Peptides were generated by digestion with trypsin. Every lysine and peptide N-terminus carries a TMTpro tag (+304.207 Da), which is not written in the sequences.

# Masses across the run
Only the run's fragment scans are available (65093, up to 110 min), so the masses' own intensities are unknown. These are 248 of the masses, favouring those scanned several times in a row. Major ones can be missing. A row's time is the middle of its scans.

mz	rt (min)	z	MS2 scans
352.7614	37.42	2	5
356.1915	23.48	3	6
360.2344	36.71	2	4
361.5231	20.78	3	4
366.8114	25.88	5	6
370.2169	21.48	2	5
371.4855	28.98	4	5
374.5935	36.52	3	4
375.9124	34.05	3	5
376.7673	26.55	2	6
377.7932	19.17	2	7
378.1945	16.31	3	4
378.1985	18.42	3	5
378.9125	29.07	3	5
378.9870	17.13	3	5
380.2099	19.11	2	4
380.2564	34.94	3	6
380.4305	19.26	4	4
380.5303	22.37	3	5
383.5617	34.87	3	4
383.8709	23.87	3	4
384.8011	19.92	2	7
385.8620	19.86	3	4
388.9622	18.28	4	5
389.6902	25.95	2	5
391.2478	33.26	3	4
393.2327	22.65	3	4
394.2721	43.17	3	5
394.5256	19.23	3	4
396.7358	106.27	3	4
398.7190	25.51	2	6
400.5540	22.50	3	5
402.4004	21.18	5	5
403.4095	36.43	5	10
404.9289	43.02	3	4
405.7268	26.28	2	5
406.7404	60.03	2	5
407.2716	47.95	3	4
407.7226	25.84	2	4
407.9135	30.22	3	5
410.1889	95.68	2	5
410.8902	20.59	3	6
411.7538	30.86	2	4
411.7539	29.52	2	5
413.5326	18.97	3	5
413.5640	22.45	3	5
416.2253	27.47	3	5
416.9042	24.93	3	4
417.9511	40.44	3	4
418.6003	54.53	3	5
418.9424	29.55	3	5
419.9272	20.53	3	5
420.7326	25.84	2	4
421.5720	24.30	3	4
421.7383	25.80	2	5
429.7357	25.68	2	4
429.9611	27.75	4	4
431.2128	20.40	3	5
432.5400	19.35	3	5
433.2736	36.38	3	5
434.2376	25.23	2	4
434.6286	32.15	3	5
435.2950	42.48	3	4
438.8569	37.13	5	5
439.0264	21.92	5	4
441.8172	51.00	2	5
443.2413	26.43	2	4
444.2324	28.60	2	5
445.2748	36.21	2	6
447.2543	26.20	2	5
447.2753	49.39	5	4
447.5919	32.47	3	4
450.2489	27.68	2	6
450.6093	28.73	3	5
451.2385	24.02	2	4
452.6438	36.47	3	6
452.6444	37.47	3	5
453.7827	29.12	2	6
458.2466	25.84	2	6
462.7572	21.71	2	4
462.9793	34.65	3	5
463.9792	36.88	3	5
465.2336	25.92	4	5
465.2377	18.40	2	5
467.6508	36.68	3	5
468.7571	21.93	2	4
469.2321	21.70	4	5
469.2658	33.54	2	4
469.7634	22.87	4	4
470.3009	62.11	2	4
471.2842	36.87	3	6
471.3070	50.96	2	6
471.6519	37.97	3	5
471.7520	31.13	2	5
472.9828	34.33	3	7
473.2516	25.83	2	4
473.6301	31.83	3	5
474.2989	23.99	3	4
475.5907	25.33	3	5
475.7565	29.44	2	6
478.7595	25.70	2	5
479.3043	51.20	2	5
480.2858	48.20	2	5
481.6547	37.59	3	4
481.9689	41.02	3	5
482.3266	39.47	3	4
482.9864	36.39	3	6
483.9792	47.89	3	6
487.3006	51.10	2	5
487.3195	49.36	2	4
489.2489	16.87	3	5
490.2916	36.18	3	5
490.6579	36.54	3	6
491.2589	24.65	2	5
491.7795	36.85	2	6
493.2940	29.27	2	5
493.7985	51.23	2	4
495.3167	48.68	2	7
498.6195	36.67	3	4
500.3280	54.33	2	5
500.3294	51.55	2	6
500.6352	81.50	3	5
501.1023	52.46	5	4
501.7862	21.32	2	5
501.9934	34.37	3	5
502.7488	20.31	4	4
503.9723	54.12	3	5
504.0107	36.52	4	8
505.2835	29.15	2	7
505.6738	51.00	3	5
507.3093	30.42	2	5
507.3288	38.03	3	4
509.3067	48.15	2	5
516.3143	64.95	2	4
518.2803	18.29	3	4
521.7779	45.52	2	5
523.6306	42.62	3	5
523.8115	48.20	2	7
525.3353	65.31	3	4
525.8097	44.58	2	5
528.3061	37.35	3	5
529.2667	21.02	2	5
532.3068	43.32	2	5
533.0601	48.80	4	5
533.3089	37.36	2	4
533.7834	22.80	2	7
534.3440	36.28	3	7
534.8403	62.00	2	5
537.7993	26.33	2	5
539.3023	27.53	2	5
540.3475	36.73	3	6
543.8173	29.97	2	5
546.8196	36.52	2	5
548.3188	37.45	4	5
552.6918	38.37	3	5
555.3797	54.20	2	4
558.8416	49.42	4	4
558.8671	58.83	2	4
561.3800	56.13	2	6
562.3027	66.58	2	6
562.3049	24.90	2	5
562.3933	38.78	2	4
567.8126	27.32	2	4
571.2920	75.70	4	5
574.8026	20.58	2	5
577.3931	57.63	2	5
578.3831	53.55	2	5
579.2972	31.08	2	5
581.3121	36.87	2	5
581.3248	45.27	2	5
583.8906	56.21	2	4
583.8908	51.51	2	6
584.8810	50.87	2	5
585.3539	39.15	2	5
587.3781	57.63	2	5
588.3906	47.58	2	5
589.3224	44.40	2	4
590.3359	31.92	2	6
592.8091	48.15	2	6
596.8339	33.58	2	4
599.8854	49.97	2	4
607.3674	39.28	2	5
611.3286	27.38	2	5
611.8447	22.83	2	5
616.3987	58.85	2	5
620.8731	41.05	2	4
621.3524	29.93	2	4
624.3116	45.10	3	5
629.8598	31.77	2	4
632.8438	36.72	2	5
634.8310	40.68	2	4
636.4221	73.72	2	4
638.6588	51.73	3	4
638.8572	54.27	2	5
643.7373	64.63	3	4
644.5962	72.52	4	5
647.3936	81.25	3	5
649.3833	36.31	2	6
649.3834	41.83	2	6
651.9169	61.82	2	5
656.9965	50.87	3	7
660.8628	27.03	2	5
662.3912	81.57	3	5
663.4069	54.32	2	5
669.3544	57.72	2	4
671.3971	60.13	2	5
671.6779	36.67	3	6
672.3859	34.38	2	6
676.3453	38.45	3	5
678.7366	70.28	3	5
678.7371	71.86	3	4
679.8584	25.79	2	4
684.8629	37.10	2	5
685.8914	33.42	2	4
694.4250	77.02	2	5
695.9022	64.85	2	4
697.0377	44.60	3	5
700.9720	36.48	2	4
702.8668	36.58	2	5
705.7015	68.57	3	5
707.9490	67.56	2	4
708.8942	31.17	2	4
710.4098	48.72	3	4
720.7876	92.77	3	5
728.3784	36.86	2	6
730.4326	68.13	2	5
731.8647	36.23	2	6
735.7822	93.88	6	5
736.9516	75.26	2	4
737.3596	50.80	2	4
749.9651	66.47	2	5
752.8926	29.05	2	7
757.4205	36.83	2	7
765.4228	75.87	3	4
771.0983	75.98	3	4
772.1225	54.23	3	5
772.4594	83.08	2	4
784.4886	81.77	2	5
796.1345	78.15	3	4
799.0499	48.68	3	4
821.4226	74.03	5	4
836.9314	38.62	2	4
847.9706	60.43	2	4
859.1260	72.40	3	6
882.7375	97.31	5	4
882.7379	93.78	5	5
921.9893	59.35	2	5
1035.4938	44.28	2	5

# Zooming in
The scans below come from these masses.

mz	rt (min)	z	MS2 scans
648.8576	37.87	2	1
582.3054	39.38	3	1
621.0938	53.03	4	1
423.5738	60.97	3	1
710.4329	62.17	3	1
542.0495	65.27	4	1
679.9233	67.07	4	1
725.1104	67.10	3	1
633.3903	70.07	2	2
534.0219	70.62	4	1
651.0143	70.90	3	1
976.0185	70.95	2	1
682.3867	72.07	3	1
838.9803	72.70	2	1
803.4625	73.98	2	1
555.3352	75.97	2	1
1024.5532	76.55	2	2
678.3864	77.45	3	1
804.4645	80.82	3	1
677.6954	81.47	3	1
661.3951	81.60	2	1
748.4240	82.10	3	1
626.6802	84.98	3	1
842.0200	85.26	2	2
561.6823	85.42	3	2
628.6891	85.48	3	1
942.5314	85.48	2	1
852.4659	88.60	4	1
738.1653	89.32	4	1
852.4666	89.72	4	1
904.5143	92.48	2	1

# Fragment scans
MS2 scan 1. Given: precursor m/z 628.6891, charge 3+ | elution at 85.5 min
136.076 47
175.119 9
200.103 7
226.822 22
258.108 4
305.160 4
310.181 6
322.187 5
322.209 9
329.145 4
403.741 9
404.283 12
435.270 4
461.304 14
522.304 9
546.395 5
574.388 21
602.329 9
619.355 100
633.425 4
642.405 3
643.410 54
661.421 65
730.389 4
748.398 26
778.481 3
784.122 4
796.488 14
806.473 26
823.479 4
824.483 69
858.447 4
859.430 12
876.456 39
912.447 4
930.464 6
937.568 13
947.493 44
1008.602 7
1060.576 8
Peptide: VGLSYLAQEPSIFR (prob. 99%)
Interpreted peaks: Imm-Y = 136.08; y1 = 175.12; internal AQ = 200.10; internal QE = 258.11; y2-NH3 = 305.16; y5++ = 310.18; y2 = 322.19; internal AQE = 329.15; b1 = 404.28; y3 = 435.27; b2 = 461.30; y4 = 522.30; a3 = 546.40; b3 = 574.39; y5-NH3 = 602.33; y5 = 619.36; a4 = 633.43; b4-H2O = 643.41; b4 = 661.42; y6-H2O = 730.39; y6 = 748.40; a5 = 796.49; b5-H2O = 806.47; b5 = 824.48; y7-H2O = 858.45; y7-NH3 = 859.43; y7 = 876.46; y8-NH3 = 930.46; b6 = 937.57; y8 = 947.49; b7 = 1008.60; y9 = 1060.58

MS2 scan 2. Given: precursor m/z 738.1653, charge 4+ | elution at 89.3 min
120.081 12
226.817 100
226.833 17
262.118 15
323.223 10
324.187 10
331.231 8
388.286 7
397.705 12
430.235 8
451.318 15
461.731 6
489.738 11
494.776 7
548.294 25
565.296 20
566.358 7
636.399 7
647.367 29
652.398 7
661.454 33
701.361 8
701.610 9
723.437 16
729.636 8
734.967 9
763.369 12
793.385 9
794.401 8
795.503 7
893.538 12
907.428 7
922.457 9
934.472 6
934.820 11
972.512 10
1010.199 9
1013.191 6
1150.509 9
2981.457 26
Peptide: MEPMNAGDLAFFDKIPLK (prob. 45%); or MEPMNAGDIAFFDKIPLK (prob. 45%)
These differ only by I and L, which have the same mass.
Interpreted peaks (top candidate): Imm-F = 120.08; y3++ = 331.23; y1 = 451.32; b2 = 565.30; y3 = 661.45; y7++ = 734.97; b4 = 793.39; b5 = 907.43; b8 = 1150.51

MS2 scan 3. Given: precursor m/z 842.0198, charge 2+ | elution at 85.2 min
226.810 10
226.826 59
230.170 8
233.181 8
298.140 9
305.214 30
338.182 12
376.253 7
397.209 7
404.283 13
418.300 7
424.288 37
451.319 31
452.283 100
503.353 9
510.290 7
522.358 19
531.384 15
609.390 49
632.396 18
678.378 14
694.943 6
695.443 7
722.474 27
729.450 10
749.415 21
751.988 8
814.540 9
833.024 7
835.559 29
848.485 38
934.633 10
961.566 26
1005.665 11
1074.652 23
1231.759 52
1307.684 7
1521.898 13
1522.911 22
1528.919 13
Peptide: FPEAVLLSAK (prob. 99%)
Interpreted peaks: internal PEA = 298.14; intact tag = 305.21; internal PEAV = 397.21; a1 = 424.29; y1 = 451.32; b1 = 452.28; internal PEAVL = 510.29; y2 = 522.36; y3 = 609.39; b3 = 678.38; y4 = 722.47; b4 = 749.42; y5 = 835.56; b5 = 848.49; y6 = 934.63; b6 = 961.57; y7 = 1005.67; b7 = 1074.65; y9 = 1231.76

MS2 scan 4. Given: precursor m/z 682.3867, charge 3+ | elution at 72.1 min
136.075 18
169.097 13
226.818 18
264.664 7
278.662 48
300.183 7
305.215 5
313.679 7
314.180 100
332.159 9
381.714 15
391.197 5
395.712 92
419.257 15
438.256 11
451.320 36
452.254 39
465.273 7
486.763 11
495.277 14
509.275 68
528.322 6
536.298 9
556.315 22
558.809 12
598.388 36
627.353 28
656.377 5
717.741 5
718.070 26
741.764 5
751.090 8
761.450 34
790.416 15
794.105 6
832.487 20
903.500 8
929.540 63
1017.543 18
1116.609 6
Peptide: NHAYLNVPAYFK (prob. 99%)
Interpreted peaks: Imm-Y = 136.08; internal PA = 169.10; b2++ = 278.66; intact tag = 305.22; b3++ = 314.18; internal PAY = 332.16; internal YLN = 391.20; b4++ = 395.71; b1 = 419.26; y1 = 451.32; b5++ = 452.25; y5++ = 465.27; b6++ = 509.28; a2 = 528.32; b2 = 556.32; b7++ = 558.81; y2 = 598.39; b3 = 627.35; y3 = 761.45; b4 = 790.42; y4 = 832.49; b5 = 903.50; y5 = 929.54; b6 = 1017.54; b7 = 1116.61

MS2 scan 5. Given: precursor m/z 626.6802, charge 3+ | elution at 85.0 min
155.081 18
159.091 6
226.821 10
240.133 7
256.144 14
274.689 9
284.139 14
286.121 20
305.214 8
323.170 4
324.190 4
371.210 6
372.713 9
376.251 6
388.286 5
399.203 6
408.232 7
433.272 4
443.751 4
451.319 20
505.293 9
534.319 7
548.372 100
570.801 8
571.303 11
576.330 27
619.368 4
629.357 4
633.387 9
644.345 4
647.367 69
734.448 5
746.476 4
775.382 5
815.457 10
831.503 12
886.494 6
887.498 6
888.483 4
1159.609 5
Peptide: QTVLNELMNNVAAR at M+1 (prob. 90%)
Interpreted peaks: intact tag = 305.21; b1 = 433.27; b2 = 534.32; b3 = 633.39; y6 = 644.35; b4 = 746.48; y7 = 775.38

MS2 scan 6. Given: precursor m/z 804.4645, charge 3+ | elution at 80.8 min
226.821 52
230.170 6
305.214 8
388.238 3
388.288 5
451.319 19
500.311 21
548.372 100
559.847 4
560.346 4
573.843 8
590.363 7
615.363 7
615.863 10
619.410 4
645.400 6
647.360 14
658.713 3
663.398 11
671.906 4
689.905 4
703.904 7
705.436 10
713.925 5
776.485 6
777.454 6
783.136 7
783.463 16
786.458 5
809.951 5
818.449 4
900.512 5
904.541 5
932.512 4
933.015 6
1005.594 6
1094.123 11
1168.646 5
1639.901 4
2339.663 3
Peptide: KFDFM[+15.9949]ITQLDPK (prob. 99%)
Interpreted peaks: intact tag = 305.21; y1 = 451.32; b3++ = 500.31; y2 = 548.37; b4++ = 573.84; b5++ = 647.36; y3 = 663.40; b6++ = 703.90; y4 = 776.49; precursor-CH4SO+++ = 783.14; precursor-CH4SO+++ isotope = 783.46; b8++ = 818.45; y5 = 904.54; b10++ = 932.51; b10++ isotope = 933.02; y6 = 1005.59

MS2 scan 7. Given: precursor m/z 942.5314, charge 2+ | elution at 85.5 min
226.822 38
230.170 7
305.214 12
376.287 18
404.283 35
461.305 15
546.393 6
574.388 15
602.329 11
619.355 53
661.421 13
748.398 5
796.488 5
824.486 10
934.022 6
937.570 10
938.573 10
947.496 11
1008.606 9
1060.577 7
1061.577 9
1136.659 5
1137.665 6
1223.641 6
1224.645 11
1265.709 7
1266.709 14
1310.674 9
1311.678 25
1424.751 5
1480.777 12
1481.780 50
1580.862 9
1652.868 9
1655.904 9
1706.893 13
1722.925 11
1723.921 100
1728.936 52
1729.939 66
The same neutral mass as scan 1, in a different charge state and at about the same time. The peaks in common include scan 1's b4, b5, b6, b7, y5, y6, y8 and y9.
Peptide: VGLSYLAQEPSIFR (prob. 99%)
Interpreted peaks: intact tag = 305.21; a1 = 376.29; b1 = 404.28; b2 = 461.31; a3 = 546.39; b3 = 574.39; y5-NH3 = 602.33; y5 = 619.36; b4 = 661.42; y6 = 748.40; a5 = 796.49; b5 = 824.49; precursor-NH3++ = 934.02; b6 = 937.57; b6 isotope = 938.57; y8 = 947.50; b7 = 1008.61; y9 = 1060.58; y9 isotope = 1061.58; b8 = 1136.66; b8 isotope = 1137.67; y10 = 1223.64; b9 = 1265.71; y11 = 1310.67; y13 = 1480.78

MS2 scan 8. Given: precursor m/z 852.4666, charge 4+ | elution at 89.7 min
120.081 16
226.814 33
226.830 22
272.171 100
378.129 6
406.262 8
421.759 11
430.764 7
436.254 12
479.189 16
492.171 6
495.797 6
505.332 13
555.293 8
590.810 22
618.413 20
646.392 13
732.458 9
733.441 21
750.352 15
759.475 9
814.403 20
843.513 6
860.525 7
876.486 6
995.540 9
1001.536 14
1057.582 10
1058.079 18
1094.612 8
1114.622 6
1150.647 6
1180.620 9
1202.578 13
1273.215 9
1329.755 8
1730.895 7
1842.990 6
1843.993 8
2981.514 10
Peptide: TVIN[+0.9840]FDNAIIAAGSRPIQLPFIPHEDPR (prob. 85%)
Interpreted peaks: Imm-F = 120.08; y2 = 272.17; internal N[+0.9840]FD = 378.13; b1 = 406.26; internal PHED = 479.19; internal N[+0.9840]FDN = 492.17; b2 = 505.33; b3 = 618.41; b4 = 733.44; y6 = 750.35; b6 = 995.54; y19++ = 1057.58; y19++ isotope = 1058.08; b19++ = 1150.65; b8 = 1180.62

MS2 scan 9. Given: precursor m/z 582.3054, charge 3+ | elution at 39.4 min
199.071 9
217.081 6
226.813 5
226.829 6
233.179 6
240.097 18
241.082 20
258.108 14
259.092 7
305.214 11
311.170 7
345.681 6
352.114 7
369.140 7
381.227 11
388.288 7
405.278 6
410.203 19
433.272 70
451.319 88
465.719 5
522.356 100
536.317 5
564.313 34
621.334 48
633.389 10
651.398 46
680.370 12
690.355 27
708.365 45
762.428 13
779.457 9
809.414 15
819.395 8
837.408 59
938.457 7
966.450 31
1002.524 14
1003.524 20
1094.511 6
Peptide: QMGSEEQEAK (prob. 99%)
Interpreted peaks: internal SE-H2O = 199.07; internal SE = 217.08; internal EQ-H2O = 240.10; internal EE-H2O = 241.08; internal EQ = 258.11; internal EE = 259.09; intact tag = 305.21; y4-H2O++ = 381.23; a1 = 405.28; b1 = 433.27; y1 = 451.32; y2 = 522.36; a2 = 536.32; b2 = 564.31; b3 = 621.33; y3-H2O = 633.39; y3 = 651.40; a4 = 680.37; b4-H2O = 690.36; b4 = 708.37; y4-NH3 = 762.43; y4 = 779.46; a5 = 809.41; b5-H2O = 819.40; b5 = 837.41; a6 = 938.46; b6 = 966.45; b7 = 1094.51

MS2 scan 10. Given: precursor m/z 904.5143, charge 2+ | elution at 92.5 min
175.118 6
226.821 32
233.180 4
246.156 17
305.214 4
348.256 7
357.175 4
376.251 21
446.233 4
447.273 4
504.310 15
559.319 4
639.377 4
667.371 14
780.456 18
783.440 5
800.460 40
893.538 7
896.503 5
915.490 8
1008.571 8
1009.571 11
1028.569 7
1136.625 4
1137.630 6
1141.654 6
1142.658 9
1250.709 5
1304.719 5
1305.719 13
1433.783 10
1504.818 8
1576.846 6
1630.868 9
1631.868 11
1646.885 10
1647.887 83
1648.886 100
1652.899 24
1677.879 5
Peptide: AQYLIDQLLAEAR (prob. 99%)
Interpreted peaks: y1 = 175.12; y2 = 246.16; intact tag = 305.21; a1 = 348.26; internal IDQ = 357.18; b1 = 376.25; y4 = 446.23; b2 = 504.31; y5 = 559.32; a3 = 639.38; b3 = 667.37; b4 = 780.46; y7-NH3 = 783.44; y7 = 800.46; b5 = 893.54; y8 = 915.49; b6 = 1008.57; y9 = 1028.57; b7 = 1136.63; y10 = 1141.65; y11 = 1304.72

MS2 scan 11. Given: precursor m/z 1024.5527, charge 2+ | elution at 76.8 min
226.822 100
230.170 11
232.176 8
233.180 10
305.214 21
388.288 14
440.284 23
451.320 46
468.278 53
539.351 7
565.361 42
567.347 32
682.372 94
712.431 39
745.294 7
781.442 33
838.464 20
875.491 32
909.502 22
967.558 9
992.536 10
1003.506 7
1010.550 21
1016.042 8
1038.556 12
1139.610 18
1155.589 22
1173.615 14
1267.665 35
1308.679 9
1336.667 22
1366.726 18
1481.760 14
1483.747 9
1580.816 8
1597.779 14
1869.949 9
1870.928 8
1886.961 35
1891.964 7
Peptide: YVDVGATYYFNK (prob. 99%)
Interpreted peaks: intact tag = 305.21; a1 = 440.28; y1 = 451.32; b1 = 468.28; a2 = 539.35; y2 = 565.36; b2 = 567.35; b3 = 682.37; y3 = 712.43; b4 = 781.44; b5 = 838.46; y4 = 875.49; b6 = 909.50; b7-H2O = 992.54; b7 = 1010.55; precursor-NH3++ = 1016.04; y5 = 1038.56; y6 = 1139.61; b8-H2O = 1155.59; b8 = 1173.62; y8 = 1267.67; a9 = 1308.68; b9 = 1336.67; y9 = 1366.73; y10 = 1481.76; b10 = 1483.75; y11 = 1580.82; b11 = 1597.78

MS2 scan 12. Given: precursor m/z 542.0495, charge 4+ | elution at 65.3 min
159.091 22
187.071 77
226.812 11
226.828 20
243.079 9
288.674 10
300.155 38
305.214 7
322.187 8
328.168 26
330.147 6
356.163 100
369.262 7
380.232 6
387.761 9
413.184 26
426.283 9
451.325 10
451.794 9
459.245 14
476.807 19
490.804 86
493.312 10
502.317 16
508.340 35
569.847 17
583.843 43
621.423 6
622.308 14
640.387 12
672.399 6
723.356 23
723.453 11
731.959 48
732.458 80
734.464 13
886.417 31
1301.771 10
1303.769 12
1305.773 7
Peptide: KNEWIYTYHFR (prob. 99%)
Interpreted peaks: Imm-W = 159.09; intact tag = 305.21; y2 = 322.19; b1++ = 369.26; b2++ = 426.28; y3 = 459.25; b3++ = 490.80; b4++ = 583.84; y4 = 622.31; b5++ = 640.39; y5 = 723.36; y6 = 886.42

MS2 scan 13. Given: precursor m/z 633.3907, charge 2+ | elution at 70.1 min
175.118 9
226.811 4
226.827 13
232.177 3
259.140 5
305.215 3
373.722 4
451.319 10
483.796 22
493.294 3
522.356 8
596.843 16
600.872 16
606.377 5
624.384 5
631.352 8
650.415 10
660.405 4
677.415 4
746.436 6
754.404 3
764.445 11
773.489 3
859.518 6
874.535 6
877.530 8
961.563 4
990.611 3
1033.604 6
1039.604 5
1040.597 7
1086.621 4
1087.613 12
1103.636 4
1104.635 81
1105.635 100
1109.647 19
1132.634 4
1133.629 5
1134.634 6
Peptide: STIASLITR (prob. 99%)
Interpreted peaks: y1 = 175.12; y2-NH3 = 259.14; intact tag = 305.22; b2 = 493.29; b3 = 606.38; precursor-H2O++ = 624.38; y6 = 660.41; b4 = 677.42; b5-H2O = 746.44; b5 = 764.45; y7 = 773.49; b6-H2O = 859.52; y8 = 874.54; b6 = 877.53; b7 = 990.61

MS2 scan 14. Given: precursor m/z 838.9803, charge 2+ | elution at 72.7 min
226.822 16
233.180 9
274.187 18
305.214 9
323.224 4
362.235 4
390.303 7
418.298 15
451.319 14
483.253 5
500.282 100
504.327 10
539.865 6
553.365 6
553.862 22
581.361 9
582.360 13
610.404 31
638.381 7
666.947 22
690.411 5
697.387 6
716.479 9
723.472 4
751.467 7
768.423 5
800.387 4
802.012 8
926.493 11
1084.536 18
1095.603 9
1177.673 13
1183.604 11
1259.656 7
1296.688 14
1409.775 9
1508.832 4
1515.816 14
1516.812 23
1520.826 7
Peptide: LYGLGTADMK (prob. 99%)
Interpreted peaks: intact tag = 305.21; a1 = 390.30; b1 = 418.30; y1 = 451.32; a2 = 553.37; b2 = 581.36; y2 = 582.36; b3 = 638.38; y3 = 697.39; a4 = 723.47; b4 = 751.47; y4 = 768.42; y6 = 926.49; b8 = 1095.60; y9 = 1259.66

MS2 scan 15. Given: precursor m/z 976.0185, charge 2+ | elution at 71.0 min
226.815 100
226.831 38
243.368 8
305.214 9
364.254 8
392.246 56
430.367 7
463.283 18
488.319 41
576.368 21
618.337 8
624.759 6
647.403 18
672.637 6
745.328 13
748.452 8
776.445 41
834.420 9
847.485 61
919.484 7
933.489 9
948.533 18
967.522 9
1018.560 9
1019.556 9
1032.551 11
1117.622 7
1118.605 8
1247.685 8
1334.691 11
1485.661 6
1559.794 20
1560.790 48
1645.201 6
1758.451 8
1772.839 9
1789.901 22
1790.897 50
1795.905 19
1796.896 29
Peptide: SPESEVVQSTDSILR (prob. 90%)
Interpreted peaks: intact tag = 305.21; a1 = 364.25; b1 = 392.25; y4 = 488.32; b3 = 618.34; b5 = 834.42; y8 = 919.48; b6 = 933.49; y9 = 1018.56; y9 isotope = 1019.56; b7 = 1032.55; y10 = 1117.62; y14 = 1559.79

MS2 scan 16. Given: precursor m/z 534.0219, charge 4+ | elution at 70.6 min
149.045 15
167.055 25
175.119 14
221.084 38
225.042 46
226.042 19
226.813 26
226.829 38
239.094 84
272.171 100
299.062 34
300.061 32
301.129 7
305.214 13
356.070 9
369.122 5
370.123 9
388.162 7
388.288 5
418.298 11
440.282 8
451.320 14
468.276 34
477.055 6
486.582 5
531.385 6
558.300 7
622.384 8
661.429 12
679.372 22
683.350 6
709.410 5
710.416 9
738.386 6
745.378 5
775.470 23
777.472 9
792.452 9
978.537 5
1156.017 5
Peptide: YPNLWHYSHMIDPR (prob. 60%); or YPNLWHYSHMLDPR (prob. 35%)
These differ only by I and L, which have the same mass.
Interpreted peaks (top candidate): y1 = 175.12; y2 = 272.17; intact tag = 305.21; internal HYS = 388.16; a1 = 440.28; b1 = 468.28; b6++ = 558.30; b3 = 679.37; b8++ = 683.35; b4 = 792.45; b5 = 978.54

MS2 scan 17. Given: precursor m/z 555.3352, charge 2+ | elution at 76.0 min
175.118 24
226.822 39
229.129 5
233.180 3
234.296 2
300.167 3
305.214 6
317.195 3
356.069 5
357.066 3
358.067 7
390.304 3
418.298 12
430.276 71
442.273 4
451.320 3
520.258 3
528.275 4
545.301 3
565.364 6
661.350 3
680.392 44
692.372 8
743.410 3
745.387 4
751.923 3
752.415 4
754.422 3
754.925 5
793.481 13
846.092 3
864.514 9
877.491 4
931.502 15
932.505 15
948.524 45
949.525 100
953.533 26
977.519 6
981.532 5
Peptide: LFDLAAR (prob. 99%)
Interpreted peaks: y1 = 175.12; y2-NH3 = 229.13; y3-NH3 = 300.17; intact tag = 305.21; y3 = 317.20; a1 = 390.30; b1 = 418.30; y4 = 430.28; y5-NH3 = 528.28; y5 = 545.30; b2 = 565.36; b3 = 680.39; y6 = 692.37; b4 = 793.48; b5 = 864.51

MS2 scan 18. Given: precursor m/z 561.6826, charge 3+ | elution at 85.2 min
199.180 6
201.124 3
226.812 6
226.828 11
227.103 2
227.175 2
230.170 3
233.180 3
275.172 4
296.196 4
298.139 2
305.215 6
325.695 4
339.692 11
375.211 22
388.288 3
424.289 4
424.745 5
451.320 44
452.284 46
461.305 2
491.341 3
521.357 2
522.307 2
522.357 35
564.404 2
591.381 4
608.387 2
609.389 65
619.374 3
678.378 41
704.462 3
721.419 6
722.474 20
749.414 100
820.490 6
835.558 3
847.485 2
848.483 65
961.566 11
Same neutral mass as scan 3, in a different charge state and at about the same time. Recurring here: scan 3's b4, b5, b6, y1, y2, y3, y4 and y5.
Peptide: FPEAVLLSAK (prob. 99%)
Interpreted peaks: internal LL-CO = 199.18; internal LS = 201.12; internal PE = 227.10; internal LL = 227.18; y3-H2O++ = 296.20; internal PEA = 298.14; intact tag = 305.22; a1 = 424.29; y1 = 451.32; b1 = 452.28; y2 = 522.36; y3-H2O = 591.38; y3 = 609.39; b3 = 678.38; y4-H2O = 704.46; a4 = 721.42; y4 = 722.47; b4 = 749.41; a5 = 820.49; y5 = 835.56; b5 = 848.48; b6 = 961.57

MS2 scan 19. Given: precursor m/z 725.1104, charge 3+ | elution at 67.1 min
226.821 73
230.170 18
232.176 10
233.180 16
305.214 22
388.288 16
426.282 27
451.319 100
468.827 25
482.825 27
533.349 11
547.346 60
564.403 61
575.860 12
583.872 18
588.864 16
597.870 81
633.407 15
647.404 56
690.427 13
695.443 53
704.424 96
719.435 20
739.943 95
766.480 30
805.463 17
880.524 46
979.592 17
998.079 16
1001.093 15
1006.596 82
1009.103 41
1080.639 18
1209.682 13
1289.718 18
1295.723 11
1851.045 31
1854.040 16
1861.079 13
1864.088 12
Peptide: KNIETVNAMLK (prob. 99%)
Interpreted peaks: intact tag = 305.21; b2++ = 426.28; y1 = 451.32; b3++ = 482.83; b4++ = 547.35; y2 = 564.40; b5-H2O++ = 588.86; b5++ = 597.87; b6++ = 647.40; y3 = 695.44; b7++ = 704.42; precursor-NH3+++ = 719.44; b8++ = 739.94; y4 = 766.48; b9++ = 805.46; y5 = 880.52; y6 = 979.59; y7 = 1080.64; y8 = 1209.68

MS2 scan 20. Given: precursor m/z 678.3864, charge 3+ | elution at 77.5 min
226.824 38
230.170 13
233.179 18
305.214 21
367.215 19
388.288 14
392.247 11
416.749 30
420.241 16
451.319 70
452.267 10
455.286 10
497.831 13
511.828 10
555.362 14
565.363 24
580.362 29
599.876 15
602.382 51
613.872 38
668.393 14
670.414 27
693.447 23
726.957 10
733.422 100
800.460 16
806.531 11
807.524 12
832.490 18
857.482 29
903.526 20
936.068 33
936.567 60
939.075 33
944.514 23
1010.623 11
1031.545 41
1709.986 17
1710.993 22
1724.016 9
Peptide: SPLMVAVSSGGTSPVLAR (prob. 99%)
Interpreted peaks: intact tag = 305.21; b1 = 392.25; y9-H2O++ = 420.24; y5 = 555.36; b3 = 602.38; b4 = 733.42; y8 = 800.46; b5 = 832.49; y9 = 857.48; b6 = 903.53; y10 = 944.51; y11 = 1031.55

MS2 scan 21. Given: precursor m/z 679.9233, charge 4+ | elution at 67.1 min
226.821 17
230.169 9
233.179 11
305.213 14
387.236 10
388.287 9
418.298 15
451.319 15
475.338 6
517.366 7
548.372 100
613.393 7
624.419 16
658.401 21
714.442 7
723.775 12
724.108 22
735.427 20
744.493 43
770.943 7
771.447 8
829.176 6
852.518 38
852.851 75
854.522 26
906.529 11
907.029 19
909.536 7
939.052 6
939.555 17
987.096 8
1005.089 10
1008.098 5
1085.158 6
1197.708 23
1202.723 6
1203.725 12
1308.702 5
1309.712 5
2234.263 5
Peptide: IVKFEEDAKPVPK (prob. 99%)
Interpreted peaks: intact tag = 305.21; b1 = 418.30; y1 = 451.32; b3++ = 475.34; b2 = 517.37; y2 = 548.37; b5++ = 613.39; y6++ = 624.42; b9+++ = 658.40; b11+++ = 723.78; b11+++ isotope = 724.11; b7++ = 735.43; y4 = 744.49; b8++ = 770.94; b8++ isotope = 771.45; b9++ = 987.10; b11++ = 1085.16

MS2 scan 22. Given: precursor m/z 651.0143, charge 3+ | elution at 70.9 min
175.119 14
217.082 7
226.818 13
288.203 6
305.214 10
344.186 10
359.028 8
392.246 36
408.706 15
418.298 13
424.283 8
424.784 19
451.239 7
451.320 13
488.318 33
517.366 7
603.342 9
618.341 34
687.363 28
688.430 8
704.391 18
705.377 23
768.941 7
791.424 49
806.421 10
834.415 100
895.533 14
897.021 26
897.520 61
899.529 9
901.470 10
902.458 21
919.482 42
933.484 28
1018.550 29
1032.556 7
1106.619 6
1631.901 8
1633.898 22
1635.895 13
Same neutral mass as scan 15, in a different charge state and at about the same time. The peaks in common include scan 15's b1, b3, b5, b6, b7, y4, y8 and y9.
Peptide: SPESEVVQSTDSILR (prob. 99%)
Interpreted peaks: y1 = 175.12; internal ES = 217.08; y2 = 288.20; intact tag = 305.21; y6-NH3++ = 344.19; b1 = 392.25; y8-H2O++ = 451.24; y4 = 488.32; y5 = 603.34; b3 = 618.34; b4-H2O = 687.36; y6 = 704.39; b4 = 705.38; y7 = 791.42; a5 = 806.42; b5 = 834.42; y8-H2O = 901.47; y8-NH3 = 902.46; y8 = 919.48; b6 = 933.48; y9 = 1018.55; b7 = 1032.56

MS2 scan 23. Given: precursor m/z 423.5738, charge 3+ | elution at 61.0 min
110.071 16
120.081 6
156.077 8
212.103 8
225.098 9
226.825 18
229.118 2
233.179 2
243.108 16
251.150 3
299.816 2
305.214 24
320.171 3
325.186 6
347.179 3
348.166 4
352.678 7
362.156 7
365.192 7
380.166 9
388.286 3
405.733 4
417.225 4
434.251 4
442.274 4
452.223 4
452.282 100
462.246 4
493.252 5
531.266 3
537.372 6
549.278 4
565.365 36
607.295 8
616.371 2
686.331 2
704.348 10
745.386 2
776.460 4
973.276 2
Peptide: FLPNLHSH (prob. 99%)
Interpreted peaks: Imm-H = 110.07; Imm-F = 120.08; y1 = 156.08; internal PN = 212.10; y2-H2O = 225.10; y2 = 243.11; internal LH = 251.15; intact tag = 305.21; internal LPN = 325.19; y6++ = 352.68; y3-H2O = 362.16; internal NLH = 365.19; y3 = 380.17; internal NLHS = 452.22; b1 = 452.28; internal PNLH = 462.25; y4 = 493.25; a2 = 537.37; internal PNLHS = 549.28; b2 = 565.37; y5 = 607.30; y6-H2O = 686.33; y6 = 704.35; b4 = 776.46

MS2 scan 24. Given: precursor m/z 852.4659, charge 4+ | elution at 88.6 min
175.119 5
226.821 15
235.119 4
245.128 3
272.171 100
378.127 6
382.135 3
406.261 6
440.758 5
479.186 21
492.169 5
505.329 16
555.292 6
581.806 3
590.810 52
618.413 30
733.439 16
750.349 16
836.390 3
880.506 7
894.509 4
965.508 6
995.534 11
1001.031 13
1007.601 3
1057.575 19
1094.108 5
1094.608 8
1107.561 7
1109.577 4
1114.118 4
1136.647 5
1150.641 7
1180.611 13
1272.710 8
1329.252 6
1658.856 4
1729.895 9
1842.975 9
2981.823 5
The same precursor as scan 8. Shared peaks include that scan's b3, b4, b6, b8, b19++, y2, y6 and y19++.
Peptide: TVIN[+0.9840]FDNAIIAAGSRPIQLPFIPHEDPR (prob. 99%)
Interpreted peaks: y1 = 175.12; internal PH = 235.12; internal PF = 245.13; y2 = 272.17; internal N[+0.9840]FD = 378.13; internal HED = 382.14; b1 = 406.26; internal PHED = 479.19; internal N[+0.9840]FDN = 492.17; b2 = 505.33; b3 = 618.41; b4 = 733.44; y6 = 750.35; b5 = 880.51; y17++ = 965.51; b6 = 995.53; y18++ = 1001.03; y19++ = 1057.58; b18++ = 1094.11; b18++ isotope = 1094.61; y9 = 1107.56; b7 = 1109.58; y20++ = 1114.12; b19++ = 1150.64; b8 = 1180.61; b21++ = 1272.71; b22++ = 1329.25

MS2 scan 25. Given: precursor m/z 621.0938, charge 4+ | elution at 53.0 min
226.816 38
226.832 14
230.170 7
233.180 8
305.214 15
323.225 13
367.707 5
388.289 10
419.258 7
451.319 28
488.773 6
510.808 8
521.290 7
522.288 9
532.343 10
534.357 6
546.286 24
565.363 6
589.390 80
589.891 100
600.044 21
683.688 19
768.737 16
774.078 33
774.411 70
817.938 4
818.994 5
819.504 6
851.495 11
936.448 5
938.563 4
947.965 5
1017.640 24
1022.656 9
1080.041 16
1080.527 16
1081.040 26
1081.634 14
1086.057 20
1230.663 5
Peptide: SEGRIEDLQEVANERK (prob. 90%)
Interpreted peaks: intact tag = 305.21; b4++ = 367.71; y1 = 451.32; b6++ = 488.77; y6++ = 510.81; b2 = 521.29; b7++ = 546.29; y11++ = 817.94

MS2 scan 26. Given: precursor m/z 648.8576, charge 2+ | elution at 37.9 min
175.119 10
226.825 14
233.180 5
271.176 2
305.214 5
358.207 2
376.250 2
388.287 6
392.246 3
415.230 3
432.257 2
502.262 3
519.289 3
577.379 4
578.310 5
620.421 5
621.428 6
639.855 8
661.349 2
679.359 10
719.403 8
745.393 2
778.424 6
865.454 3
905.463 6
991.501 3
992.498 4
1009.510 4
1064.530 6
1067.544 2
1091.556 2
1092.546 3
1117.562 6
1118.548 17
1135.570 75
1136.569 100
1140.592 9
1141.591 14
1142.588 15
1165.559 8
Peptide: SGETVSGSLR (prob. 99%)
Interpreted peaks: y1 = 175.12; y2-NH3 = 271.18; intact tag = 305.21; y3-NH3 = 358.21; b1 = 392.25; y4-NH3 = 415.23; y4 = 432.26; y5-NH3 = 502.26; y5 = 519.29; b3 = 578.31; precursor-H2O++ = 639.86; b4-H2O = 661.35; b4 = 679.36; y7 = 719.40; b5 = 778.42; b6 = 865.45; y9 = 905.46; b8-H2O = 991.50; b8 = 1009.51

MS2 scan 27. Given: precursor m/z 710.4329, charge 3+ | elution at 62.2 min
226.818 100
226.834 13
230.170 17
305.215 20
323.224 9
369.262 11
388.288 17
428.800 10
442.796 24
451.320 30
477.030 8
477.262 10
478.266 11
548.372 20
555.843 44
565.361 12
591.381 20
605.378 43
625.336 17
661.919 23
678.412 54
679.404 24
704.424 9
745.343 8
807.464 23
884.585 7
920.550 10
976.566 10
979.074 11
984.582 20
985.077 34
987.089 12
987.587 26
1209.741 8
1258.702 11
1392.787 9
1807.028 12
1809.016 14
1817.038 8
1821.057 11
Peptide: KFPEVIQNNK (prob. 99%)
Interpreted peaks: intact tag = 305.22; b1++ = 369.26; b2++ = 442.80; y1 = 451.32; b4++ = 555.84; y2 = 565.36; b5++ = 605.38; b6++ = 661.92; y3 = 679.40; precursor-H2O+++ = 704.42; y4 = 807.46; b2 = 884.59; y5 = 920.55; b5 = 1209.74; y9 = 1392.79

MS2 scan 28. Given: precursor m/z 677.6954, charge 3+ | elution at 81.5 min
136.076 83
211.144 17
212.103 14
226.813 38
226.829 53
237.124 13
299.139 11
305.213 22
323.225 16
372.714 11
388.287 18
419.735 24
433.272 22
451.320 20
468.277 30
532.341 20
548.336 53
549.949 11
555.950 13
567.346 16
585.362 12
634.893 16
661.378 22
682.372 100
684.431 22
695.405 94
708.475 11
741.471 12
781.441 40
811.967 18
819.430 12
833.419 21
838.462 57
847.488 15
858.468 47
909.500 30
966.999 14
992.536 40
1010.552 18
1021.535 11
Compared with scan 11, this peptide measures about 17.03 Da lighter. Recurring here: that scan's b1, b2, b3, b4, b5, b6, b7 and y1. Moved by the same mass: that scan's y2 to 548.34, y3 to 695.41, y4 to 858.47, y5 to 1021.54.
Peptide: YVDVGATYYFN[-17.0265]K (prob. 75%)
Interpreted peaks: Imm-Y = 136.08; intact tag = 305.21; y1 = 451.32; b1 = 468.28; y2 = 548.34; b2 = 567.35; b3 = 682.37; y3 = 695.41; b4 = 781.44; b5 = 838.46; y4 = 858.47; b6 = 909.50; b7-H2O = 992.54; b7 = 1010.55; y5 = 1021.54

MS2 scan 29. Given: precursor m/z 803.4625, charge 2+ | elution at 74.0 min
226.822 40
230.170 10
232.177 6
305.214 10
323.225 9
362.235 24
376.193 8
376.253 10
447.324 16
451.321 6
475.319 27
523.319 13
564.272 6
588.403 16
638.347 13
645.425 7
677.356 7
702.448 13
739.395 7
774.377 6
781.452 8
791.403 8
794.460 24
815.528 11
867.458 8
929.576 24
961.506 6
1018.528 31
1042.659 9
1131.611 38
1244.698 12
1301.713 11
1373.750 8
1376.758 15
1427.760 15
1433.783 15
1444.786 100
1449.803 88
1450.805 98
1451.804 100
Peptide: GILGGLNITSGGSR (prob. 99%)
Interpreted peaks: intact tag = 305.21; b1 = 362.24; y4 = 376.19; a2 = 447.32; b2 = 475.32; y6 = 564.27; b3 = 588.40; b4 = 645.43; y7 = 677.36; b5 = 702.45; y8-NH3 = 774.38; y8 = 791.40; precursor-H2O++ = 794.46; b6 = 815.53; b7 = 929.58; y10 = 961.51; y11 = 1018.53; b8 = 1042.66; y12 = 1131.61; y13 = 1244.70

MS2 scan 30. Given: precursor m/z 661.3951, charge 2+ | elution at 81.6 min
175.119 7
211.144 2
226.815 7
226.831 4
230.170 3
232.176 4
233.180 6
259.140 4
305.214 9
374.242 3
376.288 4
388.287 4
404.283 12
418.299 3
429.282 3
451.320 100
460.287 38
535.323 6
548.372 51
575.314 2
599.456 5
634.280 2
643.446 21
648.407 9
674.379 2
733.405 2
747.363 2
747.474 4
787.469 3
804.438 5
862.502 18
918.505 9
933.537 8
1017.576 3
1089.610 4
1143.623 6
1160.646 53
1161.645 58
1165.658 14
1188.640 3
Peptide: VMLVDALTR (prob. 99%)
Interpreted peaks: y1 = 175.12; y2-NH3 = 259.14; intact tag = 305.21; a1 = 376.29; b1 = 404.28; y4 = 460.29; b2 = 535.32; y5 = 575.31; b3 = 648.41; y6 = 674.38; b4 = 747.47; y7 = 787.47; b5 = 862.50; y8 = 918.51; b6 = 933.54

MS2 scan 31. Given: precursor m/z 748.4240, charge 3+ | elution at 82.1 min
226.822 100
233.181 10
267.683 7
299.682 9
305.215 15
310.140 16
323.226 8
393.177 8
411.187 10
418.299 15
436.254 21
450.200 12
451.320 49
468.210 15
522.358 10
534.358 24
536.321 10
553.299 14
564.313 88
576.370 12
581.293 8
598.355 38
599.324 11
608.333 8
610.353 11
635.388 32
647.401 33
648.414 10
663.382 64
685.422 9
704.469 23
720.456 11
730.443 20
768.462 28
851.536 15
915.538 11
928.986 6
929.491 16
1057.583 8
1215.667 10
Peptide: LTGATPPDTGIFGIM[+15.9949]K (prob. 99%)
Interpreted peaks: y2-CH4SO++ = 267.68; y2++ = 299.68; intact tag = 305.22; internal PPD = 310.14; internal TPPD = 411.19; b1 = 418.30; y1 = 451.32; internal PPDTG = 468.21; y2-CH4SO = 534.36; b3 = 576.37; internal PPDTGI = 581.29; y2 = 598.36; b4 = 647.40; y4-CH4SO = 704.47; b5-H2O = 730.44; y4 = 768.46; y5-CH4SO = 851.54; y5 = 915.54; b8 = 1057.58; b10 = 1215.67

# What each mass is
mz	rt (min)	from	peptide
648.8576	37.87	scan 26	SGETVSGSLR
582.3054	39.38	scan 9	QMGSEEQEAK
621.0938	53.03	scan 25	SEGRIEDLQEVANERK
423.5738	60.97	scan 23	FLPNLHSH
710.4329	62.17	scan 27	KFPEVIQNNK
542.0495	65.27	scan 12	KNEWIYTYHFR
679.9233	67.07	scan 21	IVKFEEDAKPVPK
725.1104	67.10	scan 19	KNIETVNAMLK
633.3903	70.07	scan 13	STIASLITR
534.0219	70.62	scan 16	YPNLWHYSHMIDPR (I or L uncertain)
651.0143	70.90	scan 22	SPESEVVQSTDSILR
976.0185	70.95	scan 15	SPESEVVQSTDSILR
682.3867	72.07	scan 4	NHAYLNVPAYFK
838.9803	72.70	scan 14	LYGLGTADMK
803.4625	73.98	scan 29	GILGGLNITSGGSR
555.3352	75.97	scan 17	LFDLAAR
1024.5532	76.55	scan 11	YVDVGATYYFNK
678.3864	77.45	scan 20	SPLMVAVSSGGTSPVLAR
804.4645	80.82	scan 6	KFDFM[+15.9949]ITQLDPK
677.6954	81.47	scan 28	YVDVGATYYFN[-17.0265]K (uncertain)
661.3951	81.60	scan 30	VMLVDALTR
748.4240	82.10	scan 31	LTGATPPDTGIFGIM[+15.9949]K
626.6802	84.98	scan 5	QTVLNELMNNVAAR at M+1
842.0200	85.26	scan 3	FPEAVLLSAK
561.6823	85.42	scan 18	FPEAVLLSAK
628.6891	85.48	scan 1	VGLSYLAQEPSIFR
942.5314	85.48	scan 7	VGLSYLAQEPSIFR
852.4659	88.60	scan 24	TVIN[+0.9840]FDNAIIAAGSRPIQLPFIPHEDPR
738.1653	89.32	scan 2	MEPMNAGDLAFFDKIPLK (I or L uncertain)
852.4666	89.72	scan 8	TVIN[+0.9840]FDNAIIAAGSRPIQLPFIPHEDPR
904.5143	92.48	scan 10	AQYLIDQLLAEAR